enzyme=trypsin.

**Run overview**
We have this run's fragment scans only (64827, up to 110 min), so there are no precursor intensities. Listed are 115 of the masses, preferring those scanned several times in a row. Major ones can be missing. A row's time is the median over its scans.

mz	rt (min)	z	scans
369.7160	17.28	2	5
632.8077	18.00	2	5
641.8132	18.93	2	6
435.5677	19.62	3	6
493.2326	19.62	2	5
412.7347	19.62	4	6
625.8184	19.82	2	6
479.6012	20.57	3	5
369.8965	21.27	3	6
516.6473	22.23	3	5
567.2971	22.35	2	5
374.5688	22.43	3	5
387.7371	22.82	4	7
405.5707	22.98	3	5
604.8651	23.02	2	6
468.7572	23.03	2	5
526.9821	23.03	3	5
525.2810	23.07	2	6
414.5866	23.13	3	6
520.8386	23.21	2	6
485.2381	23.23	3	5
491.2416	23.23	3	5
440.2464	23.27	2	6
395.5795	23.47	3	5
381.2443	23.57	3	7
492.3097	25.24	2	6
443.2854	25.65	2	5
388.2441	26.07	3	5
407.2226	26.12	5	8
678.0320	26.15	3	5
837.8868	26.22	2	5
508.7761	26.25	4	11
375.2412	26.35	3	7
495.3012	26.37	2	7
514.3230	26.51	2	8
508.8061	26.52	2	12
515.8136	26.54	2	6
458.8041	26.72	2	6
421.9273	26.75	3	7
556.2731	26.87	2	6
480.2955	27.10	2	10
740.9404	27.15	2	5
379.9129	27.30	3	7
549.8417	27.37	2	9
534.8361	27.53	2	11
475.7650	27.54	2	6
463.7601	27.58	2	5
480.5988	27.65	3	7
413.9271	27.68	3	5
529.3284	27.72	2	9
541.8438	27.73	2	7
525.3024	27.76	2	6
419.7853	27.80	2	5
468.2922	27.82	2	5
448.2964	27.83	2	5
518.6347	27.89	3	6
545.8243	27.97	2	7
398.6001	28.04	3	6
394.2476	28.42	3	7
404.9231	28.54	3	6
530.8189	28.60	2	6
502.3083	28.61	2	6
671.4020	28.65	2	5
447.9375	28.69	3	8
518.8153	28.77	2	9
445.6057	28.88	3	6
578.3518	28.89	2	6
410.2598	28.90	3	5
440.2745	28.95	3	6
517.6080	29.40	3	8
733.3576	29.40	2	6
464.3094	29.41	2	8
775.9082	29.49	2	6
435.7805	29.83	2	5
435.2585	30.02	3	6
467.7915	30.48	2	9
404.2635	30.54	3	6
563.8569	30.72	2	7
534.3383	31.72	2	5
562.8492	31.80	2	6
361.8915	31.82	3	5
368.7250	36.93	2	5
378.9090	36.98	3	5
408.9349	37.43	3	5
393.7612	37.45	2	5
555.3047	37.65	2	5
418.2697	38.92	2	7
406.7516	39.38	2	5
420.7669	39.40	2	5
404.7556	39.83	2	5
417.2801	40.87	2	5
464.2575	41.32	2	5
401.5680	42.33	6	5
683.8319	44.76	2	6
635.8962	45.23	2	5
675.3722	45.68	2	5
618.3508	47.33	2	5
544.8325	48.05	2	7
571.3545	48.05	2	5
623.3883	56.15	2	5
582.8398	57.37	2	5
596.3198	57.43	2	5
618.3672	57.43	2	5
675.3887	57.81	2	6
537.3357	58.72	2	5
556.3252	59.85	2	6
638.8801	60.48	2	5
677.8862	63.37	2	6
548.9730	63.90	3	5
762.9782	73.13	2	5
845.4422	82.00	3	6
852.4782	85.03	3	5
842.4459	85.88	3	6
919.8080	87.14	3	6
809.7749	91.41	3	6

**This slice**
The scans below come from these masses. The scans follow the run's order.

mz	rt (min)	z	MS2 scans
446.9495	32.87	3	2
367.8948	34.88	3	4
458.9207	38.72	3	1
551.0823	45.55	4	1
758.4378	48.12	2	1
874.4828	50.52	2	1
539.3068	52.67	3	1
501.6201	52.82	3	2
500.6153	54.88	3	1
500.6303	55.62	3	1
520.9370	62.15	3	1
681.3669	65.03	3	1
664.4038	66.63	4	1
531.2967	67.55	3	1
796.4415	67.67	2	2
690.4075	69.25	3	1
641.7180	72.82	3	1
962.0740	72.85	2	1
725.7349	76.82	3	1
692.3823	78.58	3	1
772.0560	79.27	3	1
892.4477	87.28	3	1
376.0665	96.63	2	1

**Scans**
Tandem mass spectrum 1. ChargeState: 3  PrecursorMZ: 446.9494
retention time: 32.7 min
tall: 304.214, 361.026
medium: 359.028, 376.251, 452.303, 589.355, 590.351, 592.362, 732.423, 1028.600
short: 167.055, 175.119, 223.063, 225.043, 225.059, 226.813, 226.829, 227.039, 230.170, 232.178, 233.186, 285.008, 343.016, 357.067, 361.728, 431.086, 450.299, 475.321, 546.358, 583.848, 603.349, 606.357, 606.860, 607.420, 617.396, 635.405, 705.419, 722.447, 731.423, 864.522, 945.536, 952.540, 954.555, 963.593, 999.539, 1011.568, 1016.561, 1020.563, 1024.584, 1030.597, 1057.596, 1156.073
Peak annotations:
mz,ion
175.119,y1
607.420,y2
304.214,y2 2+
722.447,y3
361.728,y3 2+
963.593,y6
376.251,b1
617.396,b4
732.423,b5
705.419,y3-NH3
Top hit: [+304.2071]-AGAIDK[+304.2071]R [0.45]; alternatively [+304.2071]-AGALDK[+304.2071]R [0.45]

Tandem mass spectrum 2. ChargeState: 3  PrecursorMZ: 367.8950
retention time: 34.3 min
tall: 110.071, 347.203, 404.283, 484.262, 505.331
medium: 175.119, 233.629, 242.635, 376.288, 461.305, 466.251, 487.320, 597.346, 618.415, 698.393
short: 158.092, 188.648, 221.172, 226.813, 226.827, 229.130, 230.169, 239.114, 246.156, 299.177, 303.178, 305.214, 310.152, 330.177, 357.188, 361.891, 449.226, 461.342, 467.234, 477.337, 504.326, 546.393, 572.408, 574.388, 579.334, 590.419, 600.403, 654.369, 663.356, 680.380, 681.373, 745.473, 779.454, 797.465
Peak annotations:
mz,ion
175.119,y1
246.156,y2
347.203,y3
484.262,y4
242.635,y4 2+
597.346,y5
299.177,y5 2+
698.393,y6
404.283,b1
505.331,b2
618.415,b3
158.092,y1-NH3
229.130,y2-NH3
330.177,y3-NH3
466.251,y4-H2O
467.234,y4-NH3
233.629,y4-H2O 2+
579.334,y5-H2O
680.380,y6-H2O
681.373,y6-NH3
487.320,b2-H2O
600.403,b3-H2O
376.288,a1
477.337,a2
590.419,a3
361.891,prec-H2O 3+
239.114,internal-HT
310.152,internal-HTA
110.071,imm H
305.214,intact tag
Top hit: [+304.2071]-VTIHTAR [0.99]

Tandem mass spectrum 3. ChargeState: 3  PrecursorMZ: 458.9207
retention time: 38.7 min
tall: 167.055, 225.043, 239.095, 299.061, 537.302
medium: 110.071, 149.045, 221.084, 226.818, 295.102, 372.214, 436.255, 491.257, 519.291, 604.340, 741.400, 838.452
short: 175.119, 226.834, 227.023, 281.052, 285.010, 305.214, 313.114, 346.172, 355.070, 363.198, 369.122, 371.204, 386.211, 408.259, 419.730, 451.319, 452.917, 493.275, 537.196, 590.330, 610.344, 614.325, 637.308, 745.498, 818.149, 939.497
Peak annotations:
mz,ion
175.119,y1
363.198,y3
491.257,y4
604.340,y5
741.400,y6
371.204,y6 2+
838.452,y7
419.730,y7 2+
939.497,y8
436.255,b1
537.302,b2
386.211,b4 2+
346.172,y3-NH3
519.291,b2-H2O
408.259,a1
452.917,prec-H2O 3+
110.071,imm H
305.214,intact tag
Top hit: [+304.2071]-MTPHLQSTR [0.99]

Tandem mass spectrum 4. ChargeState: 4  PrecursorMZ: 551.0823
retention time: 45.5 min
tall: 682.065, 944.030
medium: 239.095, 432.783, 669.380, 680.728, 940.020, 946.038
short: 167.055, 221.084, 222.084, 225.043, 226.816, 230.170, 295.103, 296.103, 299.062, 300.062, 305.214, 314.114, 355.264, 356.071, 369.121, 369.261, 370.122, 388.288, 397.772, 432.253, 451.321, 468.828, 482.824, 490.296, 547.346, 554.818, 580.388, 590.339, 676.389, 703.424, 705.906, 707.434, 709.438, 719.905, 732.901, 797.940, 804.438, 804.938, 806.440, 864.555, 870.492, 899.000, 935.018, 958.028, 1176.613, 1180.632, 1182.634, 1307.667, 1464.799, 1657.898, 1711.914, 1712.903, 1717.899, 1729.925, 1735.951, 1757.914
Peak annotations:
mz,ion
451.321,y1
864.555,y5
432.783,y5 2+
490.296,y6 2+
554.818,y7 2+
1464.799,y11
732.901,y11 2+
369.261,b1 2+
397.772,b2 2+
482.824,b4 2+
547.346,b5 2+
669.380,b7 2+
719.905,b8 2+
305.214,intact tag
Top hit: [+304.2071]-K[+304.2071]GGLEEDTVGRK[+304.2071] [0.90]

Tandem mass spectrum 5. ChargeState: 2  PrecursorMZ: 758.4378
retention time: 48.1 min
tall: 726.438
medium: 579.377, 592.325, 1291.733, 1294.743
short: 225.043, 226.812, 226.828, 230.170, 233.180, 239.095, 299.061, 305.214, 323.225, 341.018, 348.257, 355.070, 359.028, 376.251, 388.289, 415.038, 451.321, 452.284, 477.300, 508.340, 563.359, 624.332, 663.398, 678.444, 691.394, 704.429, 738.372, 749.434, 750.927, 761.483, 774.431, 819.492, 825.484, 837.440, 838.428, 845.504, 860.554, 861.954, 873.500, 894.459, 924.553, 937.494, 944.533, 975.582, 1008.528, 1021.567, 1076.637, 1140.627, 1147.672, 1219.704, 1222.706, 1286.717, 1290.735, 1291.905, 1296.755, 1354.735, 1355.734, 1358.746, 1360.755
Peak annotations:
mz,ion
451.321,y1
508.340,y2
579.377,y3
678.444,y4
825.484,y5
924.553,y6
1140.627,y8
376.251,b1
477.300,b2
592.325,b3
691.394,b4
838.428,b5
937.494,b6
1008.528,b7
761.483,y5-CH4SO
860.554,y6-CH4SO
975.582,y7-CH4SO
1021.567,y7-H2O
774.431,b5-CH4SO
873.500,b6-CH4SO
944.533,b7-CH4SO
348.257,a1
663.398,a4
726.438,prec-CH4SO 2+
749.434,prec-H2O 2+
305.214,intact tag
Top hit: [+304.2071]-ATDVM[+15.9949]VAGK[+304.2071] [0.99]

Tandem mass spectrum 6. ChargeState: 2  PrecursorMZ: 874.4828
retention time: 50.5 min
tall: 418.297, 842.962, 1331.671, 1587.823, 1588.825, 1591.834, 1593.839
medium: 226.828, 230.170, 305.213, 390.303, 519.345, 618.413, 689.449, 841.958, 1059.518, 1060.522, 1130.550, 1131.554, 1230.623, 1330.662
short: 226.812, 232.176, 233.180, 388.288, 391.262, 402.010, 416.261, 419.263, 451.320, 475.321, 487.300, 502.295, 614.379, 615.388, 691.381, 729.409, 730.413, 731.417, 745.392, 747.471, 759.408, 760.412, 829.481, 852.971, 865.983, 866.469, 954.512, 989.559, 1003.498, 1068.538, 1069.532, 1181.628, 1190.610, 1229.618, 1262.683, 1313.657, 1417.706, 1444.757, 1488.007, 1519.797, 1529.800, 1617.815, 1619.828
Peak annotations:
mz,ion
416.261,y4
487.300,y5
759.408,y8
1059.518,y12
1130.550,y13
1229.618,y14
1330.662,y15
418.297,b1
519.345,b2
618.413,b3
689.449,b4
989.559,b8
390.303,a1
305.213,intact tag
Top hit: [+304.2071]-ITVAGGGESGQAGAIR [0.90]

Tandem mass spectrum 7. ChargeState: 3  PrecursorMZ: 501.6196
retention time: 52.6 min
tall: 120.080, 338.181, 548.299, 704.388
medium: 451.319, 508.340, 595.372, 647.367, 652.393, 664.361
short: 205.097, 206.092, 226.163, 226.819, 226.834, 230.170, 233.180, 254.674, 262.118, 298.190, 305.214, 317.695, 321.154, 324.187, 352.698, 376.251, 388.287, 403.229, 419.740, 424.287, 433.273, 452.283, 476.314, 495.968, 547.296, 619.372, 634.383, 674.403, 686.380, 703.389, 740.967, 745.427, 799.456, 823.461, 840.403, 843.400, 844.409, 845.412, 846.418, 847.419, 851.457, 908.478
Peak annotations:
mz,ion
451.319,y1
226.163,y1 2+
508.340,y2
254.674,y2 2+
595.372,y3
298.190,y3 2+
652.393,y4
799.456,y5
376.251,b1
433.273,b2
548.299,b3
647.367,b4
704.388,b5
851.457,b6
908.478,b7
634.383,y4-H2O
317.695,y4-H2O 2+
419.740,y6-H2O 2+
686.380,b5-H2O
619.372,a4
823.461,a6
205.097,internal-GF
262.118,internal-GFG
120.080,imm F
305.214,intact tag
Top hit: [+304.2071]-AGDVGFGSGK[+304.2071] [0.99]

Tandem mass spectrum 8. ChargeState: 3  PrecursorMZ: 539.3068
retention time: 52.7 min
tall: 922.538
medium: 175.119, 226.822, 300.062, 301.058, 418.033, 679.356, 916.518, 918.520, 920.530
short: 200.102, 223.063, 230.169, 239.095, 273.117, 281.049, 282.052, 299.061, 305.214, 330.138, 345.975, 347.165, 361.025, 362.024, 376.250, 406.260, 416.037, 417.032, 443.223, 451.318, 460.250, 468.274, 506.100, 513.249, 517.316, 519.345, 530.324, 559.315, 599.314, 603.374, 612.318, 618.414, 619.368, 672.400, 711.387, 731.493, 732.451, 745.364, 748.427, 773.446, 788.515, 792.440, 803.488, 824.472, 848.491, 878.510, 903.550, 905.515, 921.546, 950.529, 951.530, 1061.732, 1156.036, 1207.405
Peak annotations:
mz,ion
175.119,y1
513.249,y5
612.318,y6
711.387,y7
824.472,y8
406.260,b1
679.356,b4
792.440,b5
905.515,b6
920.530,y9-NH3
305.214,intact tag
Top hit: [+304.2071]-TGTDLIVVGSHGR [0.95]

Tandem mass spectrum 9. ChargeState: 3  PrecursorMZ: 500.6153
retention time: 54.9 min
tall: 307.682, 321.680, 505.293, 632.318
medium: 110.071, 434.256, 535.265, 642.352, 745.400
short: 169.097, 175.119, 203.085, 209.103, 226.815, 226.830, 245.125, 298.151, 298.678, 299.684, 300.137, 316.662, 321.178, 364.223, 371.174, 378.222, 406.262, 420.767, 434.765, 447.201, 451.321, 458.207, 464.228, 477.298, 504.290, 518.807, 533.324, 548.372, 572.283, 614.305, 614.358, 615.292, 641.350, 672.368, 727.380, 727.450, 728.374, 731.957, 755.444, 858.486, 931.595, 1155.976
Peak annotations:
mz,ion
175.119,y1
464.228,y4
535.265,y5
632.318,y6
316.662,y6 2+
745.400,y7
858.486,y8
434.256,b1
505.293,b2
642.352,b3
321.680,b3 2+
378.222,b4 2+
434.765,b5 2+
518.807,b7 2+
245.125,y2-NH3
447.201,y4-NH3
614.305,y6-H2O
615.292,y6-NH3
728.374,y7-NH3
406.262,a1
477.298,a2
614.358,a3
169.097,internal-PA
203.085,internal-AM
209.103,internal-AH
300.137,internal-PAM
371.174,internal-PAMA
458.207,internal-PAMAS
110.071,imm H
Top hit: [+304.2071]-EAHLLPAMASR [0.99]

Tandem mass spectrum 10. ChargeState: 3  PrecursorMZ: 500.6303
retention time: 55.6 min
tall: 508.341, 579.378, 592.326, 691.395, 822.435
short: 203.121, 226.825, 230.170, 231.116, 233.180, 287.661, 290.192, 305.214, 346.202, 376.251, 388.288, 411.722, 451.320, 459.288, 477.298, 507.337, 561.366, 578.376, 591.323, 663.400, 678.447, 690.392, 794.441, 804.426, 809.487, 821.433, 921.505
Compared with scan 5, the neutral mass is about 15.99 Da lighter. Shared peaks include scan 5's b1, b2, b3, b4, y1, y2, y3 and y4. Moved by the same mass: that scan's b5 to 822.435, b6 to 921.505, y5 to 809.487.
Peak annotations:
mz,ion
451.320,y1
508.341,y2
579.378,y3
290.192,y3 2+
678.447,y4
809.487,y5
376.251,b1
477.298,b2
592.326,b3
691.395,b4
822.435,b5
921.505,b6
561.366,y3-H2O
459.288,b2-H2O
804.426,b5-H2O
663.400,a4
794.441,a5
203.121,internal-VM-CO
231.116,internal-VM
305.214,intact tag
Top hit: [+304.2071]-ATDVMVAGK[+304.2071] [0.99]

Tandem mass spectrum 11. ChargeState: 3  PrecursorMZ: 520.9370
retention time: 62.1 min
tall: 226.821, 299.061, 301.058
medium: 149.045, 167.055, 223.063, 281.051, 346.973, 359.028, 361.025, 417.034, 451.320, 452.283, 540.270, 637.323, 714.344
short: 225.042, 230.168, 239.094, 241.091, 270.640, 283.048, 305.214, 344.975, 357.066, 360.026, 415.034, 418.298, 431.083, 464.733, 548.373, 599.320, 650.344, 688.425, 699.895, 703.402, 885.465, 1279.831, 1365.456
Peak annotations:
mz,ion
540.270,y4
270.640,y4 2+
637.323,y5
452.283,b1
599.320,b2
714.344,b3
650.344,b3-CH4SO
305.214,intact tag
Top hit: [+304.2071]-FM[+15.9949]DPLPPMHR [0.99]

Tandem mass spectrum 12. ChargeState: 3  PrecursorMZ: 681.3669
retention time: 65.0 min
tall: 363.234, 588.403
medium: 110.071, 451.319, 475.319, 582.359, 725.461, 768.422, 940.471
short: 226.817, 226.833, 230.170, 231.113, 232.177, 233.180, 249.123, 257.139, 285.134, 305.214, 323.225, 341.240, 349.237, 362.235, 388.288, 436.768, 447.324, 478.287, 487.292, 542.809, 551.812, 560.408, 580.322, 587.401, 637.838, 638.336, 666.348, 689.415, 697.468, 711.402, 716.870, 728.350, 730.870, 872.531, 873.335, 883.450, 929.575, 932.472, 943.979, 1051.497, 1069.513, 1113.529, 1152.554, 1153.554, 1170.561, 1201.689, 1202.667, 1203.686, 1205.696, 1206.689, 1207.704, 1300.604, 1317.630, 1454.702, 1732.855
Peak annotations:
mz,ion
451.319,y1
582.359,y2
711.402,y3
768.422,y4
883.450,y5
940.471,y6
1069.513,y7
1170.561,y8
1317.630,y9
362.235,b1
475.319,b2
588.403,b3
725.461,b4
363.234,b4 2+
872.531,b5
436.768,b5 2+
487.292,b6 2+
551.812,b7 2+
580.322,b8 2+
637.838,b9 2+
666.348,b10 2+
730.870,b11 2+
1051.497,y7-H2O
1152.554,y8-H2O
1300.604,y9-NH3
478.287,b6-H2O 2+
542.809,b7-H2O 2+
447.324,a2
560.408,a3
697.468,a4
231.113,internal-FT-H2O
249.123,internal-FT
257.139,internal-HF-CO
285.134,internal-HF
110.071,imm H
305.214,intact tag
638.336,b9 2+ isotope
1153.554,y8-H2O isotope
Top hit: [+304.2071]-GIIHFTEGDGEMK[+304.2071] [0.99]

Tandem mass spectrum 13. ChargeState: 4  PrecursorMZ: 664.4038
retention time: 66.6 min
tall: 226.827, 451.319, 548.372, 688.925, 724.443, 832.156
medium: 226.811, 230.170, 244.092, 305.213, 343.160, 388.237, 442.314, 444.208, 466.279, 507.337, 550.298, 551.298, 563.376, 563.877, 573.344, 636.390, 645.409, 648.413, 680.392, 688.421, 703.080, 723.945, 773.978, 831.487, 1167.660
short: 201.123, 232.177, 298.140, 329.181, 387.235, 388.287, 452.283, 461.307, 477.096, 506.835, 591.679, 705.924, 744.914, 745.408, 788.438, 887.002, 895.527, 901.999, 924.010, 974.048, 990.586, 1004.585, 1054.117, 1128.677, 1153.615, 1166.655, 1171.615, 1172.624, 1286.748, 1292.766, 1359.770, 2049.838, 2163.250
Peak annotations:
mz,ion
451.319,y1
548.372,y2
648.413,y6 2+
705.924,y7 2+
466.279,b5 2+
573.344,b7 2+
1359.770,b9
680.392,b9 2+
744.914,b10 2+
788.438,b11 2+
1004.585,b12 2+
1054.117,b13 2+
703.080,b13 3+
305.213,intact tag
Top hit: [+304.2071]-RVEIEITVDESK[+304.2071]VPK[+304.2071] [0.99]

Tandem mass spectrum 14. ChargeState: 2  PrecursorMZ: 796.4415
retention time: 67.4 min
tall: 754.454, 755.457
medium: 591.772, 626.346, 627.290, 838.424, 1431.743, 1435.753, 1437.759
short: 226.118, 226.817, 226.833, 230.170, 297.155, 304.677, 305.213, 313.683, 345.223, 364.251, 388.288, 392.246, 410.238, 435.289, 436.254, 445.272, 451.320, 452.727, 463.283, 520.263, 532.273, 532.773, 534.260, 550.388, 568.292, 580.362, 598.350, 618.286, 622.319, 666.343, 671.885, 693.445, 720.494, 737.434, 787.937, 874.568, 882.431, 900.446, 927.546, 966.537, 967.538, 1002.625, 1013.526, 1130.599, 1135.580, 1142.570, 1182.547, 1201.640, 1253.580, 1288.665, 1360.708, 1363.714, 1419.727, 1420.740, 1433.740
Peak annotations:
mz,ion
345.223,y3
754.454,y7
966.537,y9
392.246,b1
463.283,b2
626.346,b3
838.424,b5
737.434,y7-NH3
445.272,b2-H2O
364.251,a1
435.289,a2
598.350,a3
297.155,internal-PQA
410.238,internal-PQAL
622.319,internal-PDPQAL
305.213,intact tag
Top hit: [+304.2071]-SAYPDPQALIGR [0.90]

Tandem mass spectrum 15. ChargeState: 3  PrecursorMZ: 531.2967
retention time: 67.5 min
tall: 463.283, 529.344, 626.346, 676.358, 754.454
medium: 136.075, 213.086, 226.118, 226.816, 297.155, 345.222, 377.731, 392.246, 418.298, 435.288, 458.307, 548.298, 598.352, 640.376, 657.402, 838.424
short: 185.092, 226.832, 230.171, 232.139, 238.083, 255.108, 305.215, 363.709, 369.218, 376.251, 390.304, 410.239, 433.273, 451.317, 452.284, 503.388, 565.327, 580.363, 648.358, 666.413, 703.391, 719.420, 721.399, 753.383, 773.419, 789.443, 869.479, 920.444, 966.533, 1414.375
The same neutral mass as scan 14, at another charge and at about the same time. Shared peaks include scan 14's b1, b2, b3, b5, y3, y7 and y9.
Peak annotations:
mz,ion
232.139,y2
345.222,y3
458.307,y4
529.344,y5
657.402,y6
754.454,y7
377.731,y7 2+
869.479,y8
966.533,y9
392.246,b1
463.283,b2
626.346,b3
838.424,b5
640.376,y6-NH3
369.218,y7-NH3 2+
435.288,a2
598.352,a3
185.092,internal-PD-CO
213.086,internal-PD
226.118,internal-PQ
297.155,internal-PQA
410.239,internal-PQAL
136.075,imm Y
305.215,intact tag
Top hit: [+304.2071]-SAYPDPQALIGR [0.99]

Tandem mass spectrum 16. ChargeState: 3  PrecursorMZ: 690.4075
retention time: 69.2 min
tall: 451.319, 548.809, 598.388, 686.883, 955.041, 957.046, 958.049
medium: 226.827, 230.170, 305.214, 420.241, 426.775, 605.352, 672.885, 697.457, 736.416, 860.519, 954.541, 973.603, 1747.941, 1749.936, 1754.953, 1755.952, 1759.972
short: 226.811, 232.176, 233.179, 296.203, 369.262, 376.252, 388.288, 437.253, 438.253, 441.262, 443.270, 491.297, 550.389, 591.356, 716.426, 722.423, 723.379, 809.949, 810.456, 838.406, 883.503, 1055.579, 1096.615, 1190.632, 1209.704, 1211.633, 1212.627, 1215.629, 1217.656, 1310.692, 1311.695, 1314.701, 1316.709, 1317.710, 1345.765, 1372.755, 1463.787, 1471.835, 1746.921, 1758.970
Peak annotations:
mz,ion
451.319,y1
598.388,y2
697.457,y3
860.519,y4
973.603,y5
369.262,b1 2+
426.775,b2 2+
491.297,b3 2+
1096.615,b4
548.809,b4 2+
1209.704,b5
605.352,b5 2+
1372.755,b6
686.883,b6 2+
1471.835,b7
736.416,b7 2+
809.949,b8 2+
1314.701,y8-H2O
305.214,intact tag
810.456,b8 2+ isotope
Top hit: [+304.2071]-K[+304.2071]DEDLYVFK[+304.2071] [0.99]

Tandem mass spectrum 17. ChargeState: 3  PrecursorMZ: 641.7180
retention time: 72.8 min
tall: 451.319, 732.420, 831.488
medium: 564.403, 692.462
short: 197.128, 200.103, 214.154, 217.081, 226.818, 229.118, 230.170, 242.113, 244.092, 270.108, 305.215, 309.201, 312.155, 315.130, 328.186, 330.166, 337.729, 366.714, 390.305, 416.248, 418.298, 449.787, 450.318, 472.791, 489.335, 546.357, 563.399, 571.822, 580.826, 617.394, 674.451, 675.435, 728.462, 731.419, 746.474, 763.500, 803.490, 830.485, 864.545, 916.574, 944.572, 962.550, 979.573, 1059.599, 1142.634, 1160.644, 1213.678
Peak annotations:
mz,ion
451.319,y1
564.403,y2
692.462,y3
763.500,y4
864.545,y5
979.573,y6
418.298,b1
489.335,b2
546.357,b3
617.394,b4
732.420,b5
831.488,b6
944.572,b7
1059.599,b8
1160.644,b9
674.451,y3-H2O
675.435,y3-NH3
746.474,y4-NH3
962.550,y6-NH3
1142.634,b9-H2O
1213.678,b10-H2O
390.305,a1
803.490,a6
916.574,a7
200.103,internal-AQ
217.081,internal-DT
229.118,internal-ID
244.092,internal-GAD
312.155,internal-IDT-H2O
315.130,internal-AGAD
328.186,internal-DVI
330.166,internal-IDT
305.215,intact tag
Top hit: [+304.2071]-LAGADVIDTAQIK[+304.2071] [0.99]

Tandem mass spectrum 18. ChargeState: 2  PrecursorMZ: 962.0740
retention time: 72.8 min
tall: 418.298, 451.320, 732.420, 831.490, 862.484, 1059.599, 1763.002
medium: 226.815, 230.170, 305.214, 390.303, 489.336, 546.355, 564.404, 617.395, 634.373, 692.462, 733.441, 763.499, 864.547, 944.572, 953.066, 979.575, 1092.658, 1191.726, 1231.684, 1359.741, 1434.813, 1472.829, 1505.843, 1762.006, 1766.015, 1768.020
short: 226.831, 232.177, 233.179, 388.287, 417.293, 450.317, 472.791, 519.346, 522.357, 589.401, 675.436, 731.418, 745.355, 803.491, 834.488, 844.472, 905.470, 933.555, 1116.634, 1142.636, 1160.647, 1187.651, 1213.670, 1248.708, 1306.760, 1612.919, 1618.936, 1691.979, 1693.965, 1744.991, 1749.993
The same neutral mass as scan 17, at another charge and at about the same time. Recurring here: scan 17's b8, b9, y1, y2, y3, y4, y5 and y6.
Peak annotations:
mz,ion
451.320,y1
564.404,y2
692.462,y3
763.499,y4
864.547,y5
979.575,y6
1092.658,y7
1191.726,y8
1306.760,y9
1434.813,y11
1505.843,y12
418.298,b1
489.336,b2
546.355,b3
617.395,b4
732.420,b5
831.490,b6
944.572,b7
1059.599,b8
1160.647,b9
1231.684,b10
1359.741,b11
1472.829,b12
675.436,y3-NH3
1142.636,b9-H2O
1213.670,b10-H2O
390.303,a1
589.401,a4
803.491,a6
953.066,prec-H2O 2+
305.214,intact tag
Top hit: [+304.2071]-LAGADVIDTAQIK[+304.2071] [0.99]

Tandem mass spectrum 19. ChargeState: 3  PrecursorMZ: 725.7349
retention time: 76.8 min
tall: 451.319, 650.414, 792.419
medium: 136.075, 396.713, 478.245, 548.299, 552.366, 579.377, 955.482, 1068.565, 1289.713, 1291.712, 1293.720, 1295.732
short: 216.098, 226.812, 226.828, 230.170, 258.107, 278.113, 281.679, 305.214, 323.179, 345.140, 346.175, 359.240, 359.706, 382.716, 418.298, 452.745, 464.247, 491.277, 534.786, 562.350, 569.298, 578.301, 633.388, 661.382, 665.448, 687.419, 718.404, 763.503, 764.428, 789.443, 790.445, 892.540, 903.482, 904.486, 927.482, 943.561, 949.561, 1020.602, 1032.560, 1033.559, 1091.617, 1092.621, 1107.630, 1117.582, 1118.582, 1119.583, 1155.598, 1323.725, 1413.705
Peak annotations:
mz,ion
451.319,y1
579.377,y2
650.414,y3
763.503,y4
892.540,y5
949.561,y6
1020.602,y7
1107.630,y8
491.277,b2
548.299,b3
792.419,b5
955.482,b6
1068.565,b7
1155.598,b8
562.350,y2-NH3
281.679,y2-NH3 2+
633.388,y3-NH3
764.428,a5
927.482,a6
216.098,internal-SAG
258.107,internal-AGE
345.140,internal-SAGE
136.075,imm Y
305.214,intact tag
Top hit: [+304.2071]-GEGPFYLSAGEIAQK[+304.2071] [0.99]
Looks chimeric with: [+304.2071]-GGELGANVDIYNLTK[+304.2071] (3+, m/z 724.74): y2 552.366, b4 661.382, y3 665.448, b5 718.404, b6 789.443, b7 903.482, b9 1117.582

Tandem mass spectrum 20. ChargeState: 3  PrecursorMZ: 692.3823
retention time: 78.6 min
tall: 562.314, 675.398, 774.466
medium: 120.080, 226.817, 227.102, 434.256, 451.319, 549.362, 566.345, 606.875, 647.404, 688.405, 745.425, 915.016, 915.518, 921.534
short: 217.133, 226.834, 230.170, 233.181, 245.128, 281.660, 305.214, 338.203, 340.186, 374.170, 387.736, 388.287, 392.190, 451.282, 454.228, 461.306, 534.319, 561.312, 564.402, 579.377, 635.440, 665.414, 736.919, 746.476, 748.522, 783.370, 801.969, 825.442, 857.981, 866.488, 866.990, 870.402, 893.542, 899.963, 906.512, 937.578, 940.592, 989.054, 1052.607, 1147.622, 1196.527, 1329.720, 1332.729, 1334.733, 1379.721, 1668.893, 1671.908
Peak annotations:
mz,ion
451.319,y1
564.402,y2
635.440,y3
748.522,y4
783.370,b4
870.402,b5
688.405,y10-H2O 2+
1196.527,b8-H2O
305.214,intact tag
Top hit: [+304.2071]-DMMTSQESIIALK[+304.2071] [0.90]

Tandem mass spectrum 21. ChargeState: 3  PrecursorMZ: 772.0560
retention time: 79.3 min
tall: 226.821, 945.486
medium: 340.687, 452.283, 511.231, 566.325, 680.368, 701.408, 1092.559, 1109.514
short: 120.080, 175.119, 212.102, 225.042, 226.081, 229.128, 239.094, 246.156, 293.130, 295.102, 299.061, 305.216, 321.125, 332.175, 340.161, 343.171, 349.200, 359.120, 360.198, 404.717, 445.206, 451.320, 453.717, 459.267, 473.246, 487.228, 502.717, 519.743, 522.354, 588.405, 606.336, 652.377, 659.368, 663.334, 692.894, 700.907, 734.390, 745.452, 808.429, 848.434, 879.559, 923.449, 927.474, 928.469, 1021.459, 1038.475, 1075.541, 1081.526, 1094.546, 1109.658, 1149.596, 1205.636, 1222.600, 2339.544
Peak annotations:
mz,ion
175.119,y1
246.156,y2
360.198,y3
459.267,y4
606.336,y5
734.390,y6
848.434,y7
945.486,y8
473.246,y8 2+
1092.559,y9
1205.636,y10
452.283,b1
566.325,b2
680.368,b3
808.429,b4
923.449,b5
1038.475,b6
1109.514,b7
1222.600,b8
229.128,y2-NH3
343.171,y3-NH3
928.469,y8-NH3
1075.541,y9-NH3
663.334,b3-NH3
1021.459,b6-NH3
652.377,a3
1081.526,a7
212.102,internal-PN
340.161,internal-PNQ
359.120,internal-QDD
487.228,internal-FPNQ
120.080,imm F
305.216,intact tag
Top hit: [+304.2071]-FNNQDDALFPNQFVNAR [0.99]

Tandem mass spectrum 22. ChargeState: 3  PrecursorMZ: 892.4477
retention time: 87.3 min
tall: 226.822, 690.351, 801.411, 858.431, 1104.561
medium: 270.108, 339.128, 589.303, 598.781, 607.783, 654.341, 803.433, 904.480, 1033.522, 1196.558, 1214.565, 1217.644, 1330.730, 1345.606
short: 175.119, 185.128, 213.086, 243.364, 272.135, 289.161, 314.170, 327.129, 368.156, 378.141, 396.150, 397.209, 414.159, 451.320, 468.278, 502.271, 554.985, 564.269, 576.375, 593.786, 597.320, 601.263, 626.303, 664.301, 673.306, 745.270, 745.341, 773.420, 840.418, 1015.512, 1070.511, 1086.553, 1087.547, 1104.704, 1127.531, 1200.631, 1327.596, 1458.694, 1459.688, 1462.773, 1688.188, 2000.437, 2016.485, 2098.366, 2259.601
Peak annotations:
mz,ion
175.119,y1
289.161,y2
502.271,y4
589.303,y5
690.351,y6
803.433,y7
904.480,y8
1033.522,y9
1104.561,y10
1217.644,y11
1330.730,y12
468.278,b1
597.320,b2
654.341,b3
801.411,b4
858.431,b5
1070.511,b7
1127.531,b8
1214.565,b9
1345.606,b10
1458.694,b11
272.135,y2-NH3
1015.512,y9-H2O
1086.553,y10-H2O
1087.547,y10-NH3
1200.631,y11-NH3
840.418,b5-H2O
1196.558,b9-H2O
1327.596,b10-H2O
185.128,internal-IA
213.086,internal-PN[+0.9840]
270.108,internal-GPN[+0.9840]
314.170,internal-IAE
327.129,internal-GPN[+0.9840]G
601.263,internal-PN[+0.9840]GSMI
1459.688,b11 isotope
Top hit: [+304.2071]-YEGFGPN[+0.9840]GSMIIAETLTSNVNR [0.95]

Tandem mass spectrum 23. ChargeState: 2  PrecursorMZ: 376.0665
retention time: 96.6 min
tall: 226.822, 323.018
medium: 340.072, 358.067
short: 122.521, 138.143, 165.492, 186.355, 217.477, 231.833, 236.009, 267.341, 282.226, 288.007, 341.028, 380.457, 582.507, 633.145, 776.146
Peak annotations: none made
Top hit: unidentified

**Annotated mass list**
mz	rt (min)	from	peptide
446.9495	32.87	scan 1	[+304.2071]-AGAIDK[+304.2071]R (I or L uncertain)
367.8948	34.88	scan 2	[+304.2071]-VTIHTAR
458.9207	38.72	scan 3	[+304.2071]-MTPHLQSTR
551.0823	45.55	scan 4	[+304.2071]-K[+304.2071]GGLEEDTVGRK[+304.2071]
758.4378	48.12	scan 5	[+304.2071]-ATDVM[+15.9949]VAGK[+304.2071]
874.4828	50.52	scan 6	[+304.2071]-ITVAGGGESGQAGAIR
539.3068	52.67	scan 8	[+304.2071]-TGTDLIVVGSHGR
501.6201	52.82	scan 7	[+304.2071]-AGDVGFGSGK[+304.2071]
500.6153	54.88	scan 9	[+304.2071]-EAHLLPAMASR
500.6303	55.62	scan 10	[+304.2071]-ATDVMVAGK[+304.2071]
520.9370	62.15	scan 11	[+304.2071]-FM[+15.9949]DPLPPMHR
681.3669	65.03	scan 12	[+304.2071]-GIIHFTEGDGEMK[+304.2071]
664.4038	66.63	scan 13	[+304.2071]-RVEIEITVDESK[+304.2071]VPK[+304.2071]
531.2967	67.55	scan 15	[+304.2071]-SAYPDPQALIGR
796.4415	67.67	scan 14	[+304.2071]-SAYPDPQALIGR
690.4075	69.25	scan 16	[+304.2071]-K[+304.2071]DEDLYVFK[+304.2071]
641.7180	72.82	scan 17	[+304.2071]-LAGADVIDTAQIK[+304.2071]
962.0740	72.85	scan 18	[+304.2071]-LAGADVIDTAQIK[+304.2071]
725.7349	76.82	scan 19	[+304.2071]-GEGPFYLSAGEIAQK[+304.2071]
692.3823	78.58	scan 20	[+304.2071]-DMMTSQESIIALK[+304.2071]
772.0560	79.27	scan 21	[+304.2071]-FNNQDDALFPNQFVNAR
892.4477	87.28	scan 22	[+304.2071]-YEGFGPN[+0.9840]GSMIIAETLTSNVNR
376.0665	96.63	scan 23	no label